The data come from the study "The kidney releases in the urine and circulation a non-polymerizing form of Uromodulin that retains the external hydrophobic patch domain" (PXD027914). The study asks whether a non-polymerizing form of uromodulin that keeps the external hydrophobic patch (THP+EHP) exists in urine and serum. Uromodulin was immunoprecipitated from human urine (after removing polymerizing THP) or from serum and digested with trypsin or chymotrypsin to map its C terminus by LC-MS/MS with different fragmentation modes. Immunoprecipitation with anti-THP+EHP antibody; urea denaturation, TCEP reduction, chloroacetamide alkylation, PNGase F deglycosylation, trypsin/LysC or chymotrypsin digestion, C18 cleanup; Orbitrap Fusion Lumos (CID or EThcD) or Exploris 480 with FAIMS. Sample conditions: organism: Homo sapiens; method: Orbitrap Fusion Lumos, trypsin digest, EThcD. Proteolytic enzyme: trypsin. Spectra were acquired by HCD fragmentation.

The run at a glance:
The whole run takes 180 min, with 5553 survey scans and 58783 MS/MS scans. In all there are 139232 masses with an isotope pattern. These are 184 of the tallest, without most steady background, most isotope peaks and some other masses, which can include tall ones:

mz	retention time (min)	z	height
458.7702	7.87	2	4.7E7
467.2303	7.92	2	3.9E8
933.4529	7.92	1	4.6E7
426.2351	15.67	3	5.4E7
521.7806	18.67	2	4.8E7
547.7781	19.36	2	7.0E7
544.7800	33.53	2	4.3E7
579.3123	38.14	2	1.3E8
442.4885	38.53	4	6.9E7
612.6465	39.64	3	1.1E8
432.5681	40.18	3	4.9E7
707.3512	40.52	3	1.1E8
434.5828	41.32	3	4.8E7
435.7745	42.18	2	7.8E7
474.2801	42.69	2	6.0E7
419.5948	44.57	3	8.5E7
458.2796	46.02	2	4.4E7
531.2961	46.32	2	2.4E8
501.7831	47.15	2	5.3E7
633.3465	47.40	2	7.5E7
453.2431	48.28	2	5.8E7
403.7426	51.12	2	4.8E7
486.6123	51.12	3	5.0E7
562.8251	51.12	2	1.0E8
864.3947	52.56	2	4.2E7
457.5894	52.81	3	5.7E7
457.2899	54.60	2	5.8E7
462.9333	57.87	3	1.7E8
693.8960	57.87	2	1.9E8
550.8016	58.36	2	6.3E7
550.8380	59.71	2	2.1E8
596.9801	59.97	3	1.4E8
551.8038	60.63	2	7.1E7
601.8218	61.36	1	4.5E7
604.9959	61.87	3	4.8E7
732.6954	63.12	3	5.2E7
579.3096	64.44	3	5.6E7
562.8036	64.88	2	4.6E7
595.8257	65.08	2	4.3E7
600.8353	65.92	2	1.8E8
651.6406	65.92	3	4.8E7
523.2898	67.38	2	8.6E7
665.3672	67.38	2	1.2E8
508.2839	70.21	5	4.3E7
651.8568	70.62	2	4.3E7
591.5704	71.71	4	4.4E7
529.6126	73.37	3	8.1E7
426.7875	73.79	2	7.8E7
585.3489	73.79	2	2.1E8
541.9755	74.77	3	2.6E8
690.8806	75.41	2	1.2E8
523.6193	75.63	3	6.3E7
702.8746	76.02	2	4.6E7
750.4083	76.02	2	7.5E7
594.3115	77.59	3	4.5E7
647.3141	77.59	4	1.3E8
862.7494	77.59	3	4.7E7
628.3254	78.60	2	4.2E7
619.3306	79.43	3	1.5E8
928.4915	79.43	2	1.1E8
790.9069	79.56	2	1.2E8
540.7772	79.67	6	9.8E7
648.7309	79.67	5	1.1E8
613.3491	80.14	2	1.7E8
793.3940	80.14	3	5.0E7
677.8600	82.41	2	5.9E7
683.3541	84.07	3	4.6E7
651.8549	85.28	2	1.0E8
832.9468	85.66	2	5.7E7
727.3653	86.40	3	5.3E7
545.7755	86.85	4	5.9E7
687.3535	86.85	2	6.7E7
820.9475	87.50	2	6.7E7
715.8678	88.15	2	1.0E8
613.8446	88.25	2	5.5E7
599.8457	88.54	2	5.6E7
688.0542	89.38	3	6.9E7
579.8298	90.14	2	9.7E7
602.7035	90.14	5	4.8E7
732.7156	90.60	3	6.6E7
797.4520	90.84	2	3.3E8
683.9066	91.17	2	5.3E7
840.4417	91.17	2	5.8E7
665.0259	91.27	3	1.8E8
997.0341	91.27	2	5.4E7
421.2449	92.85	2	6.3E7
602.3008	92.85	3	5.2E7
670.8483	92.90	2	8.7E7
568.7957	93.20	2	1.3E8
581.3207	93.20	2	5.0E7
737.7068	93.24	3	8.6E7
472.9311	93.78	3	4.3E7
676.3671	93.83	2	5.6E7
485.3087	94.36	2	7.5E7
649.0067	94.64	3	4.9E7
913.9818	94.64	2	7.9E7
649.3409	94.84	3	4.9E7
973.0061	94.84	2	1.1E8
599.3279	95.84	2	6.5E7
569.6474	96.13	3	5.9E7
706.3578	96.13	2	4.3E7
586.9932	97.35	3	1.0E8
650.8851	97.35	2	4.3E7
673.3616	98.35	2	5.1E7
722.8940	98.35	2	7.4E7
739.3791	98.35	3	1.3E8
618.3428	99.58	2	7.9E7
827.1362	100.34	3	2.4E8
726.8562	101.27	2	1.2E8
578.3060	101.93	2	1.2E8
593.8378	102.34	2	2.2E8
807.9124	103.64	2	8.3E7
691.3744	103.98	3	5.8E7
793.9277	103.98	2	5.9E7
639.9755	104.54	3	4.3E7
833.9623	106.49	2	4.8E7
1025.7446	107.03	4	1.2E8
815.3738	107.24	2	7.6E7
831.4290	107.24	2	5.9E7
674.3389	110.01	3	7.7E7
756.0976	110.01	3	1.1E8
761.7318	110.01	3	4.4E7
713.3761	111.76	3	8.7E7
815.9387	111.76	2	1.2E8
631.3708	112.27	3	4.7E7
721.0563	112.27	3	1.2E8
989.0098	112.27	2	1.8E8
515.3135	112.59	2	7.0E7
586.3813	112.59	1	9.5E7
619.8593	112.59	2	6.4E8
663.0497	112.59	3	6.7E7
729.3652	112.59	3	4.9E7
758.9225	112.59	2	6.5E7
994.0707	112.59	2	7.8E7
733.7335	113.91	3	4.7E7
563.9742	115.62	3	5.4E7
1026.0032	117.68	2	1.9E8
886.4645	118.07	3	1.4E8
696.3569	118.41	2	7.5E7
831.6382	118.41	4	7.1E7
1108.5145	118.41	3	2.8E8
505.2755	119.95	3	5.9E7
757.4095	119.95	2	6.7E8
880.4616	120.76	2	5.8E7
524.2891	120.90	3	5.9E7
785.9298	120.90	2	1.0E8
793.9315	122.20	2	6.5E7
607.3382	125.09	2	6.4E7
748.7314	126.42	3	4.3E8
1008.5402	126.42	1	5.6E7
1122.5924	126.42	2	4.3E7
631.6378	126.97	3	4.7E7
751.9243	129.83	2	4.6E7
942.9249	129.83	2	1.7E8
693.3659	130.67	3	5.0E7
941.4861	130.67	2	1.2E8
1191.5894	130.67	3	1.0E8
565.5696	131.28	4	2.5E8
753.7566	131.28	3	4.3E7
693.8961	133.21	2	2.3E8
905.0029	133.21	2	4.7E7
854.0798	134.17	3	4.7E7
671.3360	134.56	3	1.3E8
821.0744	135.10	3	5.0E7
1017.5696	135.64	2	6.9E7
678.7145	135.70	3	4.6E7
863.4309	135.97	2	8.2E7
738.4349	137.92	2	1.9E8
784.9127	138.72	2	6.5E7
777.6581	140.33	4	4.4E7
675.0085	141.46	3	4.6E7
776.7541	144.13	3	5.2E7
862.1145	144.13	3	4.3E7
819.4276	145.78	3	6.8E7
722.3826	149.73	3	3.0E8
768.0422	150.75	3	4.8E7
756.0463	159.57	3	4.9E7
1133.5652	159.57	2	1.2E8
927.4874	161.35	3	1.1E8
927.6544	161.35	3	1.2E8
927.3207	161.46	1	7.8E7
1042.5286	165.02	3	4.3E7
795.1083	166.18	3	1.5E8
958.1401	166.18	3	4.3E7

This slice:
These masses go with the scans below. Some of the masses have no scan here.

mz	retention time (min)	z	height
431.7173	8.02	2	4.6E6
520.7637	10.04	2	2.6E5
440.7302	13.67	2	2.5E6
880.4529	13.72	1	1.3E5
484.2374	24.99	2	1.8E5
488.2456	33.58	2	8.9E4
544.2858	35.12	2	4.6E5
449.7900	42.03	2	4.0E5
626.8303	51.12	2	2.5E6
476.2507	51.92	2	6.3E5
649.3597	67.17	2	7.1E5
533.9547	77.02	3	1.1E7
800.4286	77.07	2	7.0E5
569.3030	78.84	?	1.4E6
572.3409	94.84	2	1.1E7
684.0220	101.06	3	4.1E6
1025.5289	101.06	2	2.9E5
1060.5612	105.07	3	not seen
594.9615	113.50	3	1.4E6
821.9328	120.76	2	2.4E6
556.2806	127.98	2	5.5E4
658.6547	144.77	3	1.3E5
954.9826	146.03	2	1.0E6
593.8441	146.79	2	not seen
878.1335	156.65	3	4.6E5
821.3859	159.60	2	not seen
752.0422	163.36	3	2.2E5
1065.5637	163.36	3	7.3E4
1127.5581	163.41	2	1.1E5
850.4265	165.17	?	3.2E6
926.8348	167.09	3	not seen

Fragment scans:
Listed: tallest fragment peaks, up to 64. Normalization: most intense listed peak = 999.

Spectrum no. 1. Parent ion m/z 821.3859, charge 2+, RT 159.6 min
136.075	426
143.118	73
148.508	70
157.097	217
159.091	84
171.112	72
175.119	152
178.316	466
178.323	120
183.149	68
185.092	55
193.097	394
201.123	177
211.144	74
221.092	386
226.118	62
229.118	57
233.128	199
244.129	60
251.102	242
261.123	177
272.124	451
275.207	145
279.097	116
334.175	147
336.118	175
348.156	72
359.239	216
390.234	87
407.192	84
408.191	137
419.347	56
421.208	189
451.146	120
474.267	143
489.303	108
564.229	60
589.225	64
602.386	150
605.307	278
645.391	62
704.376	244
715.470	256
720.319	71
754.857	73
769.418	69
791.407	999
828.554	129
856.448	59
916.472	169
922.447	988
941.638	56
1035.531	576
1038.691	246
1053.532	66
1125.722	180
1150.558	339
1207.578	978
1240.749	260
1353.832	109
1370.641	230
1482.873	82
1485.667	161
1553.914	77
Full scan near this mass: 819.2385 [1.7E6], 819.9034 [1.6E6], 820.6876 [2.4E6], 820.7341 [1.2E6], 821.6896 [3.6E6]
Top hit: GVDYGDLMSVMDALR 99%
Peak labels: y1 = 175.119 | y3 = 359.239 | y4 = 474.267 | y5 = 605.307 | y6 = 704.376 | y7 = 791.407 | y8 = 922.447 | y9 = 1035.531 | y10 = 1150.558 | y11 = 1207.578 | y12 = 1370.641 | y13 = 1485.667 | b2 = 157.097 | b3 = 272.124 | b7 = 720.319 | b6-18 = 589.225 | a3 = 244.129 | internal DL-28 = 201.123 | internal DL = 229.118 | internal DY-28 = 251.102 | internal DY = 279.097 | internal DYG = 336.118 | internal DYGD = 451.146 | Imm-Y = 136.075
Probable co-eluting peptide: GYLSPYFVNKPDTM(ox)VAELDSPLILLVDKK, 4+, precursor 821.19. Ions: b2 = 221.092 | y2 = 275.207 | b3 = 334.175 | y3 = 390.234 | b4 = 421.208 | y4 = 489.303 | y5 = 602.386 | y6 = 715.470 | y7 = 828.554 | y8 = 941.638 | y9 = 1038.691 | y10 = 1125.722 | y11 = 1240.749 | y12 = 1353.832 | y13 = 1482.873 | y14 = 1553.914

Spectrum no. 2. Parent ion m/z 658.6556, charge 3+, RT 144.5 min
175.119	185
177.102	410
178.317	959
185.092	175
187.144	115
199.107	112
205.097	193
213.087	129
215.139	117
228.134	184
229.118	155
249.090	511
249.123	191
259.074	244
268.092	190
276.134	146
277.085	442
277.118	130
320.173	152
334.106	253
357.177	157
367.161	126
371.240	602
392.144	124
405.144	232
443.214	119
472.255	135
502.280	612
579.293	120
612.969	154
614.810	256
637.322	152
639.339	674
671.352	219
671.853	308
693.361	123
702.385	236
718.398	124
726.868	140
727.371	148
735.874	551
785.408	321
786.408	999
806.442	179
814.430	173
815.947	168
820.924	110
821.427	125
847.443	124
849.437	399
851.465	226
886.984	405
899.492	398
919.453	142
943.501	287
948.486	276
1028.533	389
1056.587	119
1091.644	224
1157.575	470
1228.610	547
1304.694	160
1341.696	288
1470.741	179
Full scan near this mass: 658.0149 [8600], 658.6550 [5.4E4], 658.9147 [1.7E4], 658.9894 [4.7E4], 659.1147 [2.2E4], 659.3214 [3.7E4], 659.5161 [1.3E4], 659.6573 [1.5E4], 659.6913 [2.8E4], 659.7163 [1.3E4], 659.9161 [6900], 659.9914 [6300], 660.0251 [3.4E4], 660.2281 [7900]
Top hit: M(ox)EGAVELAEEIFHMPVR 99%
Peak labels: y1 = 175.119 | y3 = 371.240 | y4 = 502.280 | y5 = 639.339 | y5(2+) = 320.173 | y6 = 786.408 | y7 = 899.492 | y8 = 1028.533 | y9 = 1157.575 | y9(2+) = 579.293 | y10 = 1228.610 | y10(2+) = 614.810 | y11 = 1341.696 | y11(2+) = 671.352 | y12 = 1470.741 | y12(2+) = 735.874 | y13(2+) = 785.408 | y14(2+) = 820.924 | y15(2+) = 849.437 | b2 = 277.085 | b3 = 334.106 | b4 = 405.144 | y12-18(2+) = 726.868 | b2-64 = 213.087 | b2-18 = 259.074 | a2 = 249.090 | prec-64(3+) = 637.322 | internal GAV = 228.134 | internal VE = 229.118 | internal EGAV = 357.177 | internal ELAE = 443.214 | y11(2+) isotope = 671.853 | y12-18(2+) isotope = 727.371 | y14(2+) isotope = 821.427

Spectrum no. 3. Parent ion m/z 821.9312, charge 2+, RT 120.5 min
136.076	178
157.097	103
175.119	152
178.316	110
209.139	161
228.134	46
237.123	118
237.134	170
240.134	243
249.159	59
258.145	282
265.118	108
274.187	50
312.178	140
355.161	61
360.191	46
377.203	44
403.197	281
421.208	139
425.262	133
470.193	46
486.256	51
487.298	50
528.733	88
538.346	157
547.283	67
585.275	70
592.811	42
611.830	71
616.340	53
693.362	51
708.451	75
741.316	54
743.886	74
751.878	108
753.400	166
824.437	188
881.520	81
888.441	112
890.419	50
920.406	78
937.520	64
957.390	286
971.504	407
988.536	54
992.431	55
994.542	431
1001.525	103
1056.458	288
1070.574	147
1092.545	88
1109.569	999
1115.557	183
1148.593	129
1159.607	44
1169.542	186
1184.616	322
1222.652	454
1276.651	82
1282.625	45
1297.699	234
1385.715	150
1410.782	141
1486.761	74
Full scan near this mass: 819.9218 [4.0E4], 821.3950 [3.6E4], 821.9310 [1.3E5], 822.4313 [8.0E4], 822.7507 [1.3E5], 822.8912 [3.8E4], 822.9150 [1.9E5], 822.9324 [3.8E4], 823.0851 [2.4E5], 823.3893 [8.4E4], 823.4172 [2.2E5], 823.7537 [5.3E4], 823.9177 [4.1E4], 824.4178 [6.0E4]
Top hit: (carb)-ITYIDGDNGILLHR 85%
Peak labels: y1 = 175.119 | y2 = 312.178 | y3 = 425.262 | y4 = 538.346 | y6 = 708.451 | y8 = 937.520 | y9 = 994.542 | y10 = 1109.569 | y11 = 1222.652 | y11(2+) = 611.830 | y12 = 1385.715 | y12(2+) = 693.362 | y13 = 1486.761 | y13(2+) = 743.886 | b1 = 157.097 | b2 = 258.145 | b3 = 421.208 | b9 = 992.431 | y10-17 = 1092.545 | b2-18 = 240.134 | b3-18 = 403.197 | internal TY-28 = 237.123 | internal TY = 265.118 | Imm-Y = 136.076

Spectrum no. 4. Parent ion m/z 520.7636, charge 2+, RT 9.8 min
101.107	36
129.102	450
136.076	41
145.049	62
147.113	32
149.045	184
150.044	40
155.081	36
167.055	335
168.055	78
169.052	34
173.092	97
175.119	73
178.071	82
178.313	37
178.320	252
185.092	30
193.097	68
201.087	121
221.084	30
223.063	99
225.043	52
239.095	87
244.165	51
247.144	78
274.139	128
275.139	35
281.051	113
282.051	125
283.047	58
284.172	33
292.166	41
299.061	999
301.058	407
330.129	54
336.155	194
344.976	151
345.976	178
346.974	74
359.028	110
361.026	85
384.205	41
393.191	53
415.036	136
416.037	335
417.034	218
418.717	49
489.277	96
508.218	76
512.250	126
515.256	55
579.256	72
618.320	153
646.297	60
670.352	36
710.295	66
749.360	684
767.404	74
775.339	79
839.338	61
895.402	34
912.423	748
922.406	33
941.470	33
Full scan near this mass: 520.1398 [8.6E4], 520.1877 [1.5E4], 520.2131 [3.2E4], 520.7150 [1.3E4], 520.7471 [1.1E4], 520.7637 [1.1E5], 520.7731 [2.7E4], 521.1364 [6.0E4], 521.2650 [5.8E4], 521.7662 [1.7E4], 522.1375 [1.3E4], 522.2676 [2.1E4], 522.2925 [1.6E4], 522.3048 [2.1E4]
Top hit: KYMENVTR 99%
Peak labels: y1 = 175.119 | y4 = 489.277 | y5 = 618.320 | y6 = 749.360 | y7 = 912.423 | b2 = 292.166 | y7-17 = 895.402 | b2-17 = 275.139 | a1 = 101.107 | prec-17(2+) = 512.250 | Imm-Y = 136.076
Probable co-eluting peptide: AEEMADAM(ox)R, 2+, precursor 520.21. Ions: b2 = 201.087 | b3 = 330.129 | y3 = 393.191 | y4 = 508.218 | y5 = 579.256 | y6 = 710.295 | y7 = 839.338

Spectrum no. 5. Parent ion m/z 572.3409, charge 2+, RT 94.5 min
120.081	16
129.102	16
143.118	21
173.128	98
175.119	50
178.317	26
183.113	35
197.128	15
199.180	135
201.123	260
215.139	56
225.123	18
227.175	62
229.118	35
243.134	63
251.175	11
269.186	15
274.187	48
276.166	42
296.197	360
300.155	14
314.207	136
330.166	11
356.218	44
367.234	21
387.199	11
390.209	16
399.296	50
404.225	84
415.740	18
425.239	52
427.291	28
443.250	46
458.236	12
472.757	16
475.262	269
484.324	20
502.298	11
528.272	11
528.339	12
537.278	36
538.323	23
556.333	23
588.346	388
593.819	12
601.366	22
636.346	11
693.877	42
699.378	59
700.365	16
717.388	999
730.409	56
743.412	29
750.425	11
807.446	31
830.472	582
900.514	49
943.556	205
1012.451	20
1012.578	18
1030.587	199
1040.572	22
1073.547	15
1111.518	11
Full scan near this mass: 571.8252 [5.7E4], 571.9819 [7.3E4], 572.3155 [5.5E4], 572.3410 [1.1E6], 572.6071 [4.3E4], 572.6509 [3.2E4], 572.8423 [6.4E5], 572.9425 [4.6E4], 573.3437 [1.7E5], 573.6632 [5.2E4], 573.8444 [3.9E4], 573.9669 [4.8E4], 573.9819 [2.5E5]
Top hit: LSLIELAQTR 99%
Peak labels: y1 = 175.119 | y2 = 276.166 | y3 = 404.225 | y4 = 475.262 | y5 = 588.346 | y6 = 717.388 | y7 = 830.472 | y7(2+) = 415.740 | y8 = 943.556 | y9 = 1030.587 | b2 = 201.123 | b3 = 314.207 | b4 = 427.291 | b5 = 556.333 | y3-17 = 387.199 | y4-17 = 458.236 | y6-18 = 699.378 | y6-17 = 700.365 | y9-18 = 1012.578 | b2-18 = 183.113 | b3-18 = 296.197 | b5-18 = 538.323 | a2 = 173.128 | a4 = 399.296 | a5 = 528.339 | internal LI-28 = 199.180 | internal IE-28 = 215.139 | internal IE-18 = 225.123 | internal LI = 227.175 | internal IE = 243.134 | internal LIE = 356.218 | internal SLIE = 443.250

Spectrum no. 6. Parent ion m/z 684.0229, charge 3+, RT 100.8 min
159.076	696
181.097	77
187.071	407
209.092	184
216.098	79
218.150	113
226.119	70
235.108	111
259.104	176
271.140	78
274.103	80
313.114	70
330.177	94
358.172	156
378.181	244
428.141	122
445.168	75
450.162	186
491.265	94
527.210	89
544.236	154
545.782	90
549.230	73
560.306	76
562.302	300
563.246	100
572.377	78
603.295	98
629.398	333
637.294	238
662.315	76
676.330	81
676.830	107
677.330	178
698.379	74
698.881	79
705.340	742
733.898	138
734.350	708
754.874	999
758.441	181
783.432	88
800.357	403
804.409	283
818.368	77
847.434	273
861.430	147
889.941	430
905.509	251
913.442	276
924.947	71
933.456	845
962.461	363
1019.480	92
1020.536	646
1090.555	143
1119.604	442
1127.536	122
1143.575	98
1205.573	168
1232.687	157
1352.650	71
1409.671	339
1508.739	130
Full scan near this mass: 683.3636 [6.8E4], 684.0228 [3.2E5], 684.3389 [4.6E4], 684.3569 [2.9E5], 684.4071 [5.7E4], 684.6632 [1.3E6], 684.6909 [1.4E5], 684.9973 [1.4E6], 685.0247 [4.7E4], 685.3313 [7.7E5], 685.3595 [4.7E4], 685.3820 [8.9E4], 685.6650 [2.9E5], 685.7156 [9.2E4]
Top hit: QPDGSVAYLVDFEGPSLKK 99%
Peak labels: y5 = 572.377 | y6 = 629.398 | y7 = 758.441 | y8 = 905.509 | y9 = 1020.536 | y10 = 1119.604 | y10(2+) = 560.306 | y11 = 1232.687 | y12(2+) = 698.379 | y13(2+) = 733.898 | y14(2+) = 783.432 | b2 = 226.119 | b8 = 818.368 | b2-17 = 209.092 | b7-18 = 637.294 | b8-18 = 800.357 | b9-18 = 913.442 | b11-18 = 1127.536 | y12(2+) isotope = 698.881

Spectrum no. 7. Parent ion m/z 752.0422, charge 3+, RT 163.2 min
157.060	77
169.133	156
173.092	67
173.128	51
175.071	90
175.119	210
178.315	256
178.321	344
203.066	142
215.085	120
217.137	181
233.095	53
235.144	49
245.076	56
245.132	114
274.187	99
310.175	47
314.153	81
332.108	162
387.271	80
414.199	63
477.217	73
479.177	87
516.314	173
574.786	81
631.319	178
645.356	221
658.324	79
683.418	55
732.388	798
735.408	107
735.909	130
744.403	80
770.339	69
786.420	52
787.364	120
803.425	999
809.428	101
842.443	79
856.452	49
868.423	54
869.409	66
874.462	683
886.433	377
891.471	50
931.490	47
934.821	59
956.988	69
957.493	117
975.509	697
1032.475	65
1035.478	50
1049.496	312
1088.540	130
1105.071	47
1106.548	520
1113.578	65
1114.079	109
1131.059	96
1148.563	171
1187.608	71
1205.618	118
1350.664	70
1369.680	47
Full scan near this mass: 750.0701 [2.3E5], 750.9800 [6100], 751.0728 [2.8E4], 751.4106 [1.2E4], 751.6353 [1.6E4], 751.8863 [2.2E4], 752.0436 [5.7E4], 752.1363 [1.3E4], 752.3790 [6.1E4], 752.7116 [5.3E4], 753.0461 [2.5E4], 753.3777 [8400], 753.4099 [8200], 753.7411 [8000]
Top hit: LMENGIEVYVMTAASEELVR 99%
Peak labels: y1 = 175.119 | y2 = 274.187 | y3 = 387.271 | y4 = 516.314 | y5 = 645.356 | y6 = 732.388 | y7 = 803.425 | y8 = 874.462 | y9 = 975.509 | y10 = 1106.548 | y11 = 1205.618 | b2 = 245.132 | b6 = 658.324 | b7 = 787.364 | b8 = 886.433 | b9 = 1049.496 | b10 = 1148.563 | y8-18 = 856.452 | y9-18 = 957.493 | y10-18 = 1088.540 | y11-18 = 1187.608 | y12-18 = 1350.664 | b7-17 = 770.339 | b8-18 = 868.423 | b8-17 = 869.409 | b9-17 = 1032.475 | a2 = 217.137 | internal TA = 173.092 | internal MT-18 = 215.085 | internal MT = 233.095 | internal ENGI = 414.199

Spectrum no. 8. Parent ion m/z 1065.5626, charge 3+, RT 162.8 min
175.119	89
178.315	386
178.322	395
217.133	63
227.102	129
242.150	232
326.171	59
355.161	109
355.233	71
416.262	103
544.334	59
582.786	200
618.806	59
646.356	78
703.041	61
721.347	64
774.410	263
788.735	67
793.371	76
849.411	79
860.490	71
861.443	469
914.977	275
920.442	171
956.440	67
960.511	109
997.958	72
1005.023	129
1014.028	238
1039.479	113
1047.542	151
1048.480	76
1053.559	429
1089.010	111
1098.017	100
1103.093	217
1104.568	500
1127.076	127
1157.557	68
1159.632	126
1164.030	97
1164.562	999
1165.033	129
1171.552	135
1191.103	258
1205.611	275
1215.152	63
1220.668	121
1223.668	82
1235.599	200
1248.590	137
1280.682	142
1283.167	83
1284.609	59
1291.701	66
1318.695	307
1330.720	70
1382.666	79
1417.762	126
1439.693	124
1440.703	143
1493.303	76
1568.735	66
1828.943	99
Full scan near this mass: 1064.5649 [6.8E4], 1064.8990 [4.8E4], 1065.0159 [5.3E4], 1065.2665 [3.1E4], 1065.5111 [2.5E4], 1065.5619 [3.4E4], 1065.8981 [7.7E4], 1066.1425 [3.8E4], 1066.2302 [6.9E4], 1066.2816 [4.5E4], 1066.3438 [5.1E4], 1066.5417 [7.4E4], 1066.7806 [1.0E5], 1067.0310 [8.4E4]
Top hit: LQIQYTLFNVATEQQVLTGSVSGTAEQLR 50%; LQIQYTLFNVATEQQVLTGSVSGTAEQIR 50%
Mass alone cannot separate the I and L versions.
Peak labels (first sequence): y1 = 175.119 | y3 = 416.262 | y7 = 774.410 | y8 = 861.443 | y9 = 960.511 | y10 = 1047.542 | y11 = 1104.568 | y12 = 1205.611 | y13 = 1318.695 | y14 = 1417.762 | b2 = 242.150 | b3 = 355.233 | b5 = 646.356 | b7 = 860.490 | b10 = 1220.668 | b11 = 1291.701

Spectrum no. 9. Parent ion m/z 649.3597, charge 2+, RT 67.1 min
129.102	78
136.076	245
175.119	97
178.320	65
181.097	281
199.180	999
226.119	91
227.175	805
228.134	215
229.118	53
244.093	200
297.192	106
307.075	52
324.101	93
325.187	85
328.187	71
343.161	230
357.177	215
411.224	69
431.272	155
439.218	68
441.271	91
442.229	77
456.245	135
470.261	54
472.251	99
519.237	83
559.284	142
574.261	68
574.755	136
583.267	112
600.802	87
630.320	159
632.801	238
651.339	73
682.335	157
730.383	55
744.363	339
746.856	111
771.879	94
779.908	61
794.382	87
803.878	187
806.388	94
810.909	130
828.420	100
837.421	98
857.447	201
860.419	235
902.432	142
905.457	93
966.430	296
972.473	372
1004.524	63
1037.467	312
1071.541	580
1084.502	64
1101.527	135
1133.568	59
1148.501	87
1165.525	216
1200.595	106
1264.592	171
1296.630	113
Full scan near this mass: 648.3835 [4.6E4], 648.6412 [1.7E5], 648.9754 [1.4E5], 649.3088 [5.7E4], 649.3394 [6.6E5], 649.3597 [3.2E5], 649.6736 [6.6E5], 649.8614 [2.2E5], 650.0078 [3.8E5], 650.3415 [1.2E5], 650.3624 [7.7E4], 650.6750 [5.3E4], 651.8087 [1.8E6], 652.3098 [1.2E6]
Top hit: IIVDLNASPEAR 99%
Peak labels: y1 = 175.119 | y4 = 472.251 | y5 = 559.284 | y6 = 630.320 | y7 = 744.363 | y8 = 857.447 | y9 = 972.473 | y10 = 1071.541 | b2 = 227.175 | b4 = 441.271 | a2 = 199.180 | internal IVD = 328.187 | internal DLN = 343.161 | internal VDLN = 442.229

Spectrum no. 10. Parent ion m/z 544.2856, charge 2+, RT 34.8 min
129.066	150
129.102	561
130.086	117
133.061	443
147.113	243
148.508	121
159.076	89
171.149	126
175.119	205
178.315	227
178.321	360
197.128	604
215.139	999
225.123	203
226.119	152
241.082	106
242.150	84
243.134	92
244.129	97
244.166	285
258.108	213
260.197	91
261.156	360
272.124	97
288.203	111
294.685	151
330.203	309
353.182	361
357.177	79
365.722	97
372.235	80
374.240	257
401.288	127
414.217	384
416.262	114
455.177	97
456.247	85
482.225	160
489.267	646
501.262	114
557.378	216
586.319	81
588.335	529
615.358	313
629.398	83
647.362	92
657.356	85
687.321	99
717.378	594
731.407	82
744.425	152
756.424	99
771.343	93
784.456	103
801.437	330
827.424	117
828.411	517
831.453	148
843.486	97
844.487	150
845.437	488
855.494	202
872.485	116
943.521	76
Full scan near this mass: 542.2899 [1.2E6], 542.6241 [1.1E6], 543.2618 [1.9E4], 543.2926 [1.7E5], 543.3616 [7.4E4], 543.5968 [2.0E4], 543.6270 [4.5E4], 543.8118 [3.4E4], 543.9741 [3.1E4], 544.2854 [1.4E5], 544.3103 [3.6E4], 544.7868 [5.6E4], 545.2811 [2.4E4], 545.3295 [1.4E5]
Top hit: EIQEVDLNK 99%
Peak labels: y1 = 147.113 | y2 = 261.156 | y3 = 374.240 | y4 = 489.267 | y5 = 588.335 | y6 = 717.378 | y7 = 845.437 | b2 = 243.134 | y1-18 = 129.102 | y1-17 = 130.086 | y2-17 = 244.129 | y7-17 = 828.411 | y7-18(2+) = 414.217 | b2-18 = 225.123 | b3-18 = 353.182 | b4-18 = 482.225 | a2 = 215.139 | internal IQ = 242.150 | internal QEV = 357.177
Probable co-eluting peptide: AGENC(cam)GVLLR, 2+, precursor 544.78. Ions: b2 = 129.066 | y1 = 175.119 | b3 = 258.108 | y2 = 288.203 | y3 = 401.288 | y5 = 557.378 | y7 = 831.453

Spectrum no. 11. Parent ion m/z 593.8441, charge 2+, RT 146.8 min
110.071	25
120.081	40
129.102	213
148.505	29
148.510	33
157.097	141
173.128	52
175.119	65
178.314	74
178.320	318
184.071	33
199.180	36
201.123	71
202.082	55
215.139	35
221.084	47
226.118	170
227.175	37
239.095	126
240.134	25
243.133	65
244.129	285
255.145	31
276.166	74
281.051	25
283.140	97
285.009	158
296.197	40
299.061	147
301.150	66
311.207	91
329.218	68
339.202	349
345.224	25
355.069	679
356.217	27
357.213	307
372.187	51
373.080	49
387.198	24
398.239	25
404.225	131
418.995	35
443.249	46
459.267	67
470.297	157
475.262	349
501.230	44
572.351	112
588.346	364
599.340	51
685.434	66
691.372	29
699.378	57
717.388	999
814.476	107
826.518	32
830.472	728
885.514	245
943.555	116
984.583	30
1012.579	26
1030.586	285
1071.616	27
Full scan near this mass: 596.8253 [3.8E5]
Compared with scan 5, the neutral mass is about 43.01 Da heavier. Recurring here: scan 5's y2, y3, y4, y5, y6, y7, y8 and y9. Moved by the same mass: scan 5's b2 to 244.129, b3 to 357.213, b4 to 470.297, b5 to 599.340.
Top hit: (carb)-LSLIELAQTR 90%
Peak labels: y1 = 175.119 | y2 = 276.166 | y3 = 404.225 | y4 = 475.262 | y5 = 588.346 | y6 = 717.388 | y7 = 830.472 | y8 = 943.555 | y9 = 1030.586 | b1 = 157.097 | b2 = 244.129 | b3 = 357.213 | b4 = 470.297 | b5 = 599.340 | y3-17 = 387.198 | y6-18 = 699.378 | b2-18 = 226.118 | b3-18 = 339.202 | a1 = 129.102 | a3 = 329.218 | internal SL-28 = 173.128 | internal LI-28 = 199.180 | internal SL = 201.123 | internal IE-28 = 215.139 | internal LI = 227.175 | internal IE = 243.133 | internal AQT-18 = 283.140 | internal AQT = 301.150 | internal LIE = 356.217 | internal SLIE = 443.249

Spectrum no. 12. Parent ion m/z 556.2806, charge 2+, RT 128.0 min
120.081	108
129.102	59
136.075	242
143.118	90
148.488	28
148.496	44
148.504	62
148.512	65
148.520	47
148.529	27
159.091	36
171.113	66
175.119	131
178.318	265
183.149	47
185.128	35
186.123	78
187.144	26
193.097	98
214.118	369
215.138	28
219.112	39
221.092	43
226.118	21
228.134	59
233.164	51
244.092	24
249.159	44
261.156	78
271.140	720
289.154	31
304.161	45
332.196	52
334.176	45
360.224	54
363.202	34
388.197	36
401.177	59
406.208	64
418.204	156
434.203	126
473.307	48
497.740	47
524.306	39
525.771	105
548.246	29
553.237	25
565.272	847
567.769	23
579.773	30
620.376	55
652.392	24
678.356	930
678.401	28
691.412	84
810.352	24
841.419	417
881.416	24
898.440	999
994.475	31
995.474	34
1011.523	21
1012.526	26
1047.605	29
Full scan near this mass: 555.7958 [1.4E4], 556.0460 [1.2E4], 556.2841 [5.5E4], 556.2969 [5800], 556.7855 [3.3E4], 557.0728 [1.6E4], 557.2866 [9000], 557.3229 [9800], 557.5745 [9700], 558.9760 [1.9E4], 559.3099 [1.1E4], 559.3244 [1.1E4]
Top hit: (carb)-GLGYLFNER 90%
Peak labels: y1 = 175.119 | y2 = 304.161 | y3 = 418.204 | y4 = 565.272 | y5 = 678.356 | y6 = 841.419 | y7 = 898.440 | y8 = 1011.523 | b2 = 214.118 | b3 = 271.140 | b4 = 434.203 | y3-17 = 401.177 | y4-17 = 548.246 | y7-17 = 881.416 | a2 = 186.123 | a4 = 406.208 | internal LG-28 = 143.118 | internal LG = 171.113 | internal GY-28 = 193.097 | internal GY = 221.092 | internal NE = 244.092 | internal LGY = 334.176 | Imm-F = 120.081 | Imm-Y = 136.075 | y8 isotope = 1012.526

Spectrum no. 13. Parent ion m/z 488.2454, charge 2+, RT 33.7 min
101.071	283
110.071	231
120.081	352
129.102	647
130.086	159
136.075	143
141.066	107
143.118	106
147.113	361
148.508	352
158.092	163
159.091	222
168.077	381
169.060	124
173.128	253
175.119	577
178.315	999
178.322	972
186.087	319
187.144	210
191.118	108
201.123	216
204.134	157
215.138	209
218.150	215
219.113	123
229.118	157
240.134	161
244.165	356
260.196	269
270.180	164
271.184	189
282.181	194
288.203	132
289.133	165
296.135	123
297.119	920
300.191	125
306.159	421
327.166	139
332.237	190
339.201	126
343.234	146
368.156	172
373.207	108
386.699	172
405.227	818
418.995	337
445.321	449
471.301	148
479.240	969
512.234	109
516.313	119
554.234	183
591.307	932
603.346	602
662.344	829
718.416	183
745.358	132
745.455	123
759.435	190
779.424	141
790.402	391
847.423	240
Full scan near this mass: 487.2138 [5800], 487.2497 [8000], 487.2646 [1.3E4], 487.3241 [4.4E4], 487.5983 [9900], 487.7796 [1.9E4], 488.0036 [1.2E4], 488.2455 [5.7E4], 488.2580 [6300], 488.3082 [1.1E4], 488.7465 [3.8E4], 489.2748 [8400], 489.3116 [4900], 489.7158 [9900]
Top hit: QGQAWVMR 99%
Peak labels: y1 = 175.119 | y2 = 306.159 | y3 = 405.227 | y4 = 591.307 | y5 = 662.344 | y6 = 790.402 | y7 = 847.423 | b2 = 186.087 | y2-17 = 289.133 | b2-18 = 168.077 | b2-17 = 169.060 | b3-18 = 296.135 | b3-17 = 297.119 | b4-17 = 368.156 | b5-17 = 554.234 | a1 = 101.071 | a2 = 158.092 | prec-18(2+) = 479.240 | Imm-W = 159.091

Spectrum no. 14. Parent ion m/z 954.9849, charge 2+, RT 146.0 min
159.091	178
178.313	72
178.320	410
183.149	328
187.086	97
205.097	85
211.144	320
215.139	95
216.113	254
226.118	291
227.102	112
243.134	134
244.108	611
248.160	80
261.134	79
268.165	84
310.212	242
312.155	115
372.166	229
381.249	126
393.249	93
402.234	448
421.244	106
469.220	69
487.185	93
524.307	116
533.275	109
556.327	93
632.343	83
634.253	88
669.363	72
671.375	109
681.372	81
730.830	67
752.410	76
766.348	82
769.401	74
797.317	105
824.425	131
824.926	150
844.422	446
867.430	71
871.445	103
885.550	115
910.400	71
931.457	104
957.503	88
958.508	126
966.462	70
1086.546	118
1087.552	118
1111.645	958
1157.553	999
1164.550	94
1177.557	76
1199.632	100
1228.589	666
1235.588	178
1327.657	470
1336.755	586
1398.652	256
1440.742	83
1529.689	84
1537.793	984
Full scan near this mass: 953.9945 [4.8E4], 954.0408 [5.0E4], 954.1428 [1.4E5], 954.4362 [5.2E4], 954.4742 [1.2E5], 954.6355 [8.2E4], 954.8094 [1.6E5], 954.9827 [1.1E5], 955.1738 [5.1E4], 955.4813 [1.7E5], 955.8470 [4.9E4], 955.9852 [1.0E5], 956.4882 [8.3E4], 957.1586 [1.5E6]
Top hit: GWQPIVAPEMEFYLTK 99%
Peak labels: y2 = 248.160 | y4 = 524.307 | y5 = 671.375 | y7 = 931.457 | y9 = 1157.553 | y10 = 1228.589 | y11 = 1327.657 | y12 = 1440.742 | y13 = 1537.793 | y13(2+) = 769.401 | b2 = 244.108 | b3 = 372.166 | b4 = 469.220 | b6 = 681.372 | b7 = 752.410 | y14-18(2+) = 824.425 | a2 = 216.113 | internal PI-28 = 183.149 | internal PI = 211.144 | internal LT = 215.139 | internal QP = 226.118 | internal PE = 227.102 | internal VAP = 268.165 | internal PIV = 310.212 | internal PIVA = 381.249 | internal PEME = 487.185 | internal PEMEF = 634.253 | internal PEMEFY = 797.317 | Imm-W = 159.091 | y14-18(2+) isotope = 824.926

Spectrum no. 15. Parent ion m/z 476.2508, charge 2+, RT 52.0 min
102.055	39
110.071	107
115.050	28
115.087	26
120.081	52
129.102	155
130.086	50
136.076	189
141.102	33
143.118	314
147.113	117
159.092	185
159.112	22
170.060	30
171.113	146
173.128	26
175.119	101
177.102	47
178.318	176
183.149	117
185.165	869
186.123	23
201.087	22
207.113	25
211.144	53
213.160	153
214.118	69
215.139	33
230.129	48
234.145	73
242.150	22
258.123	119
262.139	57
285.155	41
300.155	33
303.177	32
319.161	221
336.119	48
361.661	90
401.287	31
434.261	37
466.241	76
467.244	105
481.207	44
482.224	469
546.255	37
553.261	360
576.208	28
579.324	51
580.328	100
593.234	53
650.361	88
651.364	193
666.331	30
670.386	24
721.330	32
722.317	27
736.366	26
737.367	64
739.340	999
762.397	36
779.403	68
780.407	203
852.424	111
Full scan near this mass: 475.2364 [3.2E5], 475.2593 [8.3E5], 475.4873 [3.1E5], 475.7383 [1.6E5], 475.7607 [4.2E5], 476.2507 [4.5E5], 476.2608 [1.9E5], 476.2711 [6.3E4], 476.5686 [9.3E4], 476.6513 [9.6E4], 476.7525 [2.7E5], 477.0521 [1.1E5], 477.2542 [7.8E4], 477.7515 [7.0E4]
Top hit: VIWAYGDK 99%
Peak labels: y1 = 147.113 | y2 = 262.139 | y3 = 319.161 | y4 = 482.224 | y5 = 553.261 | y6 = 739.340 | y7 = 852.424 | b2 = 213.160 | y1-18 = 129.102 | y1-17 = 130.086 | y6-18 = 721.330 | y6-17 = 722.317 | y6-17(2+) = 361.661 | a2 = 185.165 | prec-18(2+) = 467.244 | internal WA-28 = 230.129 | internal WA = 258.123 | internal YGD = 336.119 | Imm-Y = 136.076 | Imm-W = 159.092

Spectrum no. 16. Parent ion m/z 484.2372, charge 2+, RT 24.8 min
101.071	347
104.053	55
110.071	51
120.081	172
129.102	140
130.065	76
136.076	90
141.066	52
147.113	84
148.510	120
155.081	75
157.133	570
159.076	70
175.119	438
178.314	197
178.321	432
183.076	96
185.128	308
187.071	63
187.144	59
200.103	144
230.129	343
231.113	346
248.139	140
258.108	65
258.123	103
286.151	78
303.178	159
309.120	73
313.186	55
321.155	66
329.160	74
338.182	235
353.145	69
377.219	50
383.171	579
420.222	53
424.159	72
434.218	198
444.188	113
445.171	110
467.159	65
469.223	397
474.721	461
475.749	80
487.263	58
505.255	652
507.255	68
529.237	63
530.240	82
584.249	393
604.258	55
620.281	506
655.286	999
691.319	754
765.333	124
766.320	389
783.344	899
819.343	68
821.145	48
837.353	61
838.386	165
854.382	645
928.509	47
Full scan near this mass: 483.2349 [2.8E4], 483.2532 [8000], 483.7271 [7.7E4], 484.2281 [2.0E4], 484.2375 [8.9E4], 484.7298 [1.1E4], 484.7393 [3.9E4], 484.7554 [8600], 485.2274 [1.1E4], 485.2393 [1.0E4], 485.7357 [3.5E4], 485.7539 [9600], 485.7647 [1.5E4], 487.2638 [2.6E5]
Top hit: LAQADMYR 75%; IAQADMYR 25%
Mass alone cannot separate the I and L versions.
Peak labels (first sequence): y1 = 175.119 | y2 = 338.182 | y3 = 469.223 | y4 = 584.249 | y5 = 655.286 | y6 = 783.344 | y7 = 854.382 | b2 = 185.128 | b3 = 313.186 | y2-17 = 321.155 | y6-18 = 765.333 | y6-17 = 766.320 | y6-18(2+) = 383.171 | y7-17 = 837.353 | a2 = 157.133 | internal AD-28 = 159.076 | internal AD = 187.071 | internal AQ = 200.103 | Imm-Q = 101.071 | Imm-M = 104.053 | Imm-Y = 136.076

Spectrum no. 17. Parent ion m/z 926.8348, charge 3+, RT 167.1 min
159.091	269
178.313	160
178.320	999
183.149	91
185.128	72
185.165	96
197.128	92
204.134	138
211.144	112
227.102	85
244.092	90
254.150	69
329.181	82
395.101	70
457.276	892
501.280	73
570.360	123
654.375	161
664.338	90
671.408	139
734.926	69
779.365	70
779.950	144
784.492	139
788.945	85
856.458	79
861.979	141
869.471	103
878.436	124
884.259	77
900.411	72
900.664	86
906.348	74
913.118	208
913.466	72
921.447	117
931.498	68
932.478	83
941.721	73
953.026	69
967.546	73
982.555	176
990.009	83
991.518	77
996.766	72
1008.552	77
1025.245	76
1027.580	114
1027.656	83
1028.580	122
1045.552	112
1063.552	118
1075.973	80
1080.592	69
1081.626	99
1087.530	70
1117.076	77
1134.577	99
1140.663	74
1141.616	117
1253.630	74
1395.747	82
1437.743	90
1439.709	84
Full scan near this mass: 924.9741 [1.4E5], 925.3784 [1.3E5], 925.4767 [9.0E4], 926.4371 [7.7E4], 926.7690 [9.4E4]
Top hit: ALLDQLSQIVADQLENGGEITLPGVGK 99%
Peak labels: y2 = 204.134 | y5 = 457.276 | y6 = 570.360 | y7 = 671.408 | y8 = 784.492 | y11 = 1027.580 | y12 = 1141.616 | b2 = 185.128 | b6 = 654.375 | b8 = 869.471 | b9 = 982.555 | b10 = 1081.626 | b13 = 1395.747 | y13-17 = 1253.630 | internal GGE = 244.092 | internal PGV = 254.150 | internal QLS = 329.181 | y11 isotope = 1028.580

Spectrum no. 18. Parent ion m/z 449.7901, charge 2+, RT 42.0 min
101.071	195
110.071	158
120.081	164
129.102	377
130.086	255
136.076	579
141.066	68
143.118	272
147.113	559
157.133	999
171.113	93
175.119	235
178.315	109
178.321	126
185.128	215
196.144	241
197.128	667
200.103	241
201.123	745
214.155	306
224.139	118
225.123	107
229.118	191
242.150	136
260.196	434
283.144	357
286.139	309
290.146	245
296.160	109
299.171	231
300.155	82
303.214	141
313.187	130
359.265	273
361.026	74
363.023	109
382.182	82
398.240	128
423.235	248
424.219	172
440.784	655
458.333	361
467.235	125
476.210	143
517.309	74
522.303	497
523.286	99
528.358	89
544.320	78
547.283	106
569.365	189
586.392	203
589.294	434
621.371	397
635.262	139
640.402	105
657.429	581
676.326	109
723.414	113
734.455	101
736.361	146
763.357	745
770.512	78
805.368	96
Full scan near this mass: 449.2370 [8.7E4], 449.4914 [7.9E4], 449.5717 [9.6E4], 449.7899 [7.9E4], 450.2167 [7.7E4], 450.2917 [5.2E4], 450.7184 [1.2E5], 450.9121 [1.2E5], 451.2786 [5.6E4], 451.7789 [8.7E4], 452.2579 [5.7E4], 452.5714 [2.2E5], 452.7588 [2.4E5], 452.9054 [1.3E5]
Top hit: QLAQVVLK 99%
Peak labels: y1 = 147.113 | y2 = 260.196 | y3 = 359.265 | y4 = 458.333 | y5 = 586.392 | y6 = 657.429 | y7 = 770.512 | b2 = 242.150 | b3 = 313.187 | y1-18 = 129.102 | y1-17 = 130.086 | y5-17 = 569.365 | y6-17 = 640.402 | b2-18 = 224.139 | b2-17 = 225.123 | b3-17 = 296.160 | b4-18 = 423.235 | b4-17 = 424.219 | b5-18 = 522.303 | b5-17 = 523.286 | b6-18 = 621.371 | b7-18 = 734.455 | a1 = 101.071 | a2 = 214.155 | prec-18(2+) = 440.784 | internal AQV = 299.171 | internal AQVV = 398.240
Probable co-eluting peptide: AIDIGISEEDRK, 3+, precursor 449.24. Ions: b2 = 185.128 | b3 = 300.155 | y2 = 303.214 | y4 = 547.283 | y5 = 676.326 | y6 = 763.357

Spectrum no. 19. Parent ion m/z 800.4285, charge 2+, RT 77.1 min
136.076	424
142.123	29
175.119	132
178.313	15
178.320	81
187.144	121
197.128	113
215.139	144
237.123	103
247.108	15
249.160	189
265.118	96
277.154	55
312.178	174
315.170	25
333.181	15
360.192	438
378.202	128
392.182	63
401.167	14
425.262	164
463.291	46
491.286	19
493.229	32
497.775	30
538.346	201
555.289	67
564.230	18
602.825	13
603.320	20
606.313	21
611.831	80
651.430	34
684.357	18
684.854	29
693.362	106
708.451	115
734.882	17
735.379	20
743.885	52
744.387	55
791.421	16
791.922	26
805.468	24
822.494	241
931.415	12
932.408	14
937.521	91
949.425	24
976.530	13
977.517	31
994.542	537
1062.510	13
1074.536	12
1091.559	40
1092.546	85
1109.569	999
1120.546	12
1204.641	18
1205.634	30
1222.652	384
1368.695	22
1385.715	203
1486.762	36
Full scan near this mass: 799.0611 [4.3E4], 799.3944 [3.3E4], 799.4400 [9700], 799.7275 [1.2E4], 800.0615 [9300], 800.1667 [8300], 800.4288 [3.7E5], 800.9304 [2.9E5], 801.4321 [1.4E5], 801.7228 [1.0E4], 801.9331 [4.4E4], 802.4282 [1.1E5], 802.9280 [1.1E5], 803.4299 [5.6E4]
Relative to scan 3, this peptide measures about 43.01 Da lighter. Shared peaks include scan 3's y9, y10, y11, y11(2+), y12, y12(2+), y13 and y13(2+). Shifted by that mass: that scan's b2 to 215.139, b3 to 378.202, b9 to 949.425.
Top hit: ITYIDGDNGILLHR 99%
Peak labels: y1 = 175.119 | y2 = 312.178 | y3 = 425.262 | y4 = 538.346 | y5 = 651.430 | y6 = 708.451 | y7 = 822.494 | y8 = 937.521 | y9 = 994.542 | y9(2+) = 497.775 | y10 = 1109.569 | y10(2+) = 555.289 | y11 = 1222.652 | y11(2+) = 611.831 | y12 = 1385.715 | y12(2+) = 693.362 | y13 = 1486.762 | y13(2+) = 743.885 | b2 = 215.139 | b3 = 378.202 | b4 = 491.286 | b5 = 606.313 | b9 = 949.425 | b10 = 1062.510 | y7-17 = 805.468 | y9-18 = 976.530 | y9-17 = 977.517 | y10-18 = 1091.559 | y10-17 = 1092.546 | y11-18 = 1204.641 | y11-17 = 1205.634 | y11-18(2+) = 602.825 | y11-17(2+) = 603.320 | y12-17 = 1368.695 | y12-18(2+) = 684.357 | y12-17(2+) = 684.854 | y13-18(2+) = 734.882 | y13-17(2+) = 735.379 | b2-18 = 197.128 | b3-18 = 360.192 | b9-18 = 931.415 | a2 = 187.144 | a4 = 463.291 | prec-18(2+) = 791.421 | prec-17(2+) = 791.922 | internal TY-28 = 237.123 | internal TY-18 = 247.108 | internal YI-28 = 249.160 | internal TY = 265.118 | internal YI = 277.154 | internal YID = 392.182 | internal IDGD = 401.167 | internal TYID = 493.229 | Imm-Y = 136.076 | y13(2+) isotope = 744.387

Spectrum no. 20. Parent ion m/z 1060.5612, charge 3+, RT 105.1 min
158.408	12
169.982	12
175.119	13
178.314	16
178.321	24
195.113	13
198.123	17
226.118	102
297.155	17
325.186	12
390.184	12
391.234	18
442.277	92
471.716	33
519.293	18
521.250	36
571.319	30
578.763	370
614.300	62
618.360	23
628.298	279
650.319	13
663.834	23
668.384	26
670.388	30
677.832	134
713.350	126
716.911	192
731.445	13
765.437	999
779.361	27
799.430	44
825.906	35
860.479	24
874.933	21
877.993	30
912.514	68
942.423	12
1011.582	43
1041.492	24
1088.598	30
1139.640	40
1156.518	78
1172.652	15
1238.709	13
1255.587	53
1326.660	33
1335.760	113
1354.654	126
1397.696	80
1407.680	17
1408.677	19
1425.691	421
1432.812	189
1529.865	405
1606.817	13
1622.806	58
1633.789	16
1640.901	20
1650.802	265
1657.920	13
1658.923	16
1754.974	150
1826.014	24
Top hit: RPVQHEYVDMVAPQPPPVQVIEVEPAVR 99%
Peak labels: y1 = 175.119 | y4 = 442.277 | y5 = 571.319 | y6 = 670.388 | y7 = 799.430 | y8 = 912.514 | y9 = 1011.582 | y10 = 1139.640 | y11 = 1238.709 | y12 = 1335.760 | y12(2+) = 668.384 | y13 = 1432.812 | y13(2+) = 716.911 | y14 = 1529.865 | y14(2+) = 765.437 | y15 = 1657.920 | y16 = 1754.974 | y16(2+) = 877.993 | y17 = 1826.014 | b10 = 1255.587 | b10(2+) = 628.298 | b11 = 1354.654 | b11(2+) = 677.832 | b12 = 1425.691 | b12(2+) = 713.350 | b14 = 1650.802 | b14(2+) = 825.906 | y15-17 = 1640.901 | b12-18 = 1407.680 | b12-17 = 1408.677 | b14-17 = 1633.789 | a11 = 1326.660 | a12 = 1397.696 | a14 = 1622.806 | internal PP = 195.113 | internal PQ-28 = 198.123 | internal PQ = 226.118 | internal APQ = 297.155 | internal PVQ = 325.186 | internal PPPV = 391.234 | internal PPPVQ = 519.293 | internal PPPVQV = 618.360 | y15 isotope = 1658.923

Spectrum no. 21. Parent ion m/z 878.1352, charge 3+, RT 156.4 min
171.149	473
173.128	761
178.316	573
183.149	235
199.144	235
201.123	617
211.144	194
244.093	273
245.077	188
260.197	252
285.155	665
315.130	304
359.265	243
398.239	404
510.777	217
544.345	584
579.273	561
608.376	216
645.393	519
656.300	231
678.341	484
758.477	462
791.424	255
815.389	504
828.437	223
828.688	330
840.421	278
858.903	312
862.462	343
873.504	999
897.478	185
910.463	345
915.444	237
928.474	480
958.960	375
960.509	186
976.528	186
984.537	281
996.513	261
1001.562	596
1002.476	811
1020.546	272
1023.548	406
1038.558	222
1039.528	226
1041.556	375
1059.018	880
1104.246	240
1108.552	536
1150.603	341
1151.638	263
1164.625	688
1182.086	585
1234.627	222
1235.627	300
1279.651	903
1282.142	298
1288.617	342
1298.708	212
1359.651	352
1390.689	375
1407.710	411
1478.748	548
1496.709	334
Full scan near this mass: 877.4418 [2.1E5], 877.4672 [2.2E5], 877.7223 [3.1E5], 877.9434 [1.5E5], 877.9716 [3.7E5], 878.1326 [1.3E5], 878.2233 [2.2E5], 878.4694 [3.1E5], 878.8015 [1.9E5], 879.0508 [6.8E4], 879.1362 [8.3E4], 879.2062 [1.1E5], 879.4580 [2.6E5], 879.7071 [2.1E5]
Top hit: TVASNLNDILLAQDYQDLTGQVIK 99%
Peak labels: y2 = 260.197 | y3 = 359.265 | y5 = 544.345 | y6 = 645.393 | y7 = 758.477 | y8 = 873.504 | y9 = 1001.562 | y10 = 1164.625 | y11 = 1279.651 | y12 = 1407.710 | y13 = 1478.748 | b2 = 201.123 | b8 = 815.389 | b9 = 928.474 | b10 = 1041.556 | y9-17 = 984.537 | y12-17 = 1390.689 | b9-18 = 910.463 | b10-18 = 1023.548 | a2 = 173.128 | internal QD = 244.093 | internal GQV = 285.155 | internal AQD = 315.130 | internal GQVI = 398.239
Probable co-eluting peptide: VVPSAEGELTILHELSLELNKGDSLAIVGSSGSGK, 4+, precursor 877.47. Ions: b2 = 199.144 | y7 = 579.273 | y8 = 678.341 | y9 = 791.424 | y10 = 862.462 | y14 = 1234.627

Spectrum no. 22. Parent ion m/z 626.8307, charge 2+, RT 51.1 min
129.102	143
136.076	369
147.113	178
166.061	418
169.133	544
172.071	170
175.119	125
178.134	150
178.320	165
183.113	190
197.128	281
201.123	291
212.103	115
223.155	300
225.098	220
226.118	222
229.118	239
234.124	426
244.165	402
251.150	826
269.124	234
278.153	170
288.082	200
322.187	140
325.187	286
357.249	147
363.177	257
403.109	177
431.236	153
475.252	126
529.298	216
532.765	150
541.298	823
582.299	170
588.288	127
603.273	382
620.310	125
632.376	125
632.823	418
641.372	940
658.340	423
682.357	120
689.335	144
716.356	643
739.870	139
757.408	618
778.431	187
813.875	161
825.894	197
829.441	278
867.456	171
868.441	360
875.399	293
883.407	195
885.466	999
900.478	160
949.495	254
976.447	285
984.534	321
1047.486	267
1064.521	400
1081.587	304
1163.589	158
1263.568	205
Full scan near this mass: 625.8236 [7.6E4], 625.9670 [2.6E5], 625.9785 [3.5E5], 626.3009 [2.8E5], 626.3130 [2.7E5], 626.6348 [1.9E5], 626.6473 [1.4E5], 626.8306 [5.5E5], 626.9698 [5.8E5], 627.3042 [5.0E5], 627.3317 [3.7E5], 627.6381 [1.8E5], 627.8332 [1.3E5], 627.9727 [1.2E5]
Top hit: GNPVQVEGDLPK 99%
Peak labels: y1 = 147.113 | y2 = 244.165 | y3 = 357.249 | y5 = 529.298 | y6 = 658.340 | y7 = 757.408 | y8 = 885.466 | y9 = 984.534 | y10 = 1081.587 | y10(2+) = 541.298 | b2 = 172.071 | b3 = 269.124 | y1-18 = 129.102 | y8-18 = 867.456 | y8-17 = 868.441 | internal PVQ = 325.187

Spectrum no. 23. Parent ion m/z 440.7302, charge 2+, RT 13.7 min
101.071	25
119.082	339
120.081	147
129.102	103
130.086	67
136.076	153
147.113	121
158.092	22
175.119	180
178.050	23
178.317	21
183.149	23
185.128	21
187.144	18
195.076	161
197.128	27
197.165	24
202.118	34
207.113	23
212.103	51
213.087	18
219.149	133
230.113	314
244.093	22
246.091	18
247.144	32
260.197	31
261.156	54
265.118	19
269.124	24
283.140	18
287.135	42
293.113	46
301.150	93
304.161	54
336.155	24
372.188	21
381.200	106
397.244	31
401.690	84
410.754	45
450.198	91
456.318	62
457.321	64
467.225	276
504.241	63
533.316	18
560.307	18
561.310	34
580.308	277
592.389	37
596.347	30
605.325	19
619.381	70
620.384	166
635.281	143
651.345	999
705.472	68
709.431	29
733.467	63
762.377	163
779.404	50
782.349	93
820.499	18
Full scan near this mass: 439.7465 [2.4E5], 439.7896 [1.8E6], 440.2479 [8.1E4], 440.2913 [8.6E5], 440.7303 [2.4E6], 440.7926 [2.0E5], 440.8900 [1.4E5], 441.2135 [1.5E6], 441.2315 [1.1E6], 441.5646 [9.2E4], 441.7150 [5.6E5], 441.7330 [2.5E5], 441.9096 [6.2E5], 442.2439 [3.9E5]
Top hit: TQAIYER 98%
Peak labels: y1 = 175.119 | y2 = 304.161 | y3 = 467.225 | y4 = 580.308 | y5 = 651.345 | y6 = 779.404 | b2 = 230.113 | b3 = 301.150 | y1-17 = 158.092 | y2-17 = 287.135 | y3-17 = 450.198 | y6-17 = 762.377 | y6-18(2+) = 381.200 | b2-18 = 212.103 | b2-17 = 213.087 | b3-18 = 283.140 | a2 = 202.118 | internal AI = 185.128 | internal YE-28 = 265.118 | internal YE = 293.113 | Imm-Q = 101.071 | Imm-Y = 136.076

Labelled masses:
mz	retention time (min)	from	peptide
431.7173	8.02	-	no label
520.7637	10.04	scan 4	KYMENVTR
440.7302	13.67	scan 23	TQAIYER
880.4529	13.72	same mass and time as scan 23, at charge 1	TQAIYER
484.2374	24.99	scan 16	LAQADMYR (I or L uncertain)
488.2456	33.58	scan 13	QGQAWVMR
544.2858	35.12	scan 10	EIQEVDLNK
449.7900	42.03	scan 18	QLAQVVLK
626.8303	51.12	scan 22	GNPVQVEGDLPK
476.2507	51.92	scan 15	VIWAYGDK
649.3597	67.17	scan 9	IIVDLNASPEAR
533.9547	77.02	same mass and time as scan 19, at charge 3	ITYIDGDNGILLHR
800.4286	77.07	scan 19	ITYIDGDNGILLHR
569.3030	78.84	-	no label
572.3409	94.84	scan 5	LSLIELAQTR
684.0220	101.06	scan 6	QPDGSVAYLVDFEGPSLKK
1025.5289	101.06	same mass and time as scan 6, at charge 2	QPDGSVAYLVDFEGPSLKK
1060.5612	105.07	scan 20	RPVQHEYVDMVAPQPPPVQVIEVEPAVR
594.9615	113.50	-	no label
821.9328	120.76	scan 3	(carb)-ITYIDGDNGILLHR
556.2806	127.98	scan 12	(carb)-GLGYLFNER
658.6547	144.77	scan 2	M(ox)EGAVELAEEIFHMPVR
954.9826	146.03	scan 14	GWQPIVAPEMEFYLTK
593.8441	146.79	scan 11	(carb)-LSLIELAQTR
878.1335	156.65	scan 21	TVASNLNDILLAQDYQDLTGQVIK
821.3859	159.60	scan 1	GVDYGDLMSVMDALR
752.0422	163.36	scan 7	LMENGIEVYVMTAASEELVR
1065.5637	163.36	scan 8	LQIQYTLFNVATEQQVLTGSVSGTAEQLR (I or L uncertain)
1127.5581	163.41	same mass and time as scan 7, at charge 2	LMENGIEVYVMTAASEELVR
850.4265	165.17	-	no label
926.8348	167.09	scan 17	ALLDQLSQIVADQLENGGEITLPGVGK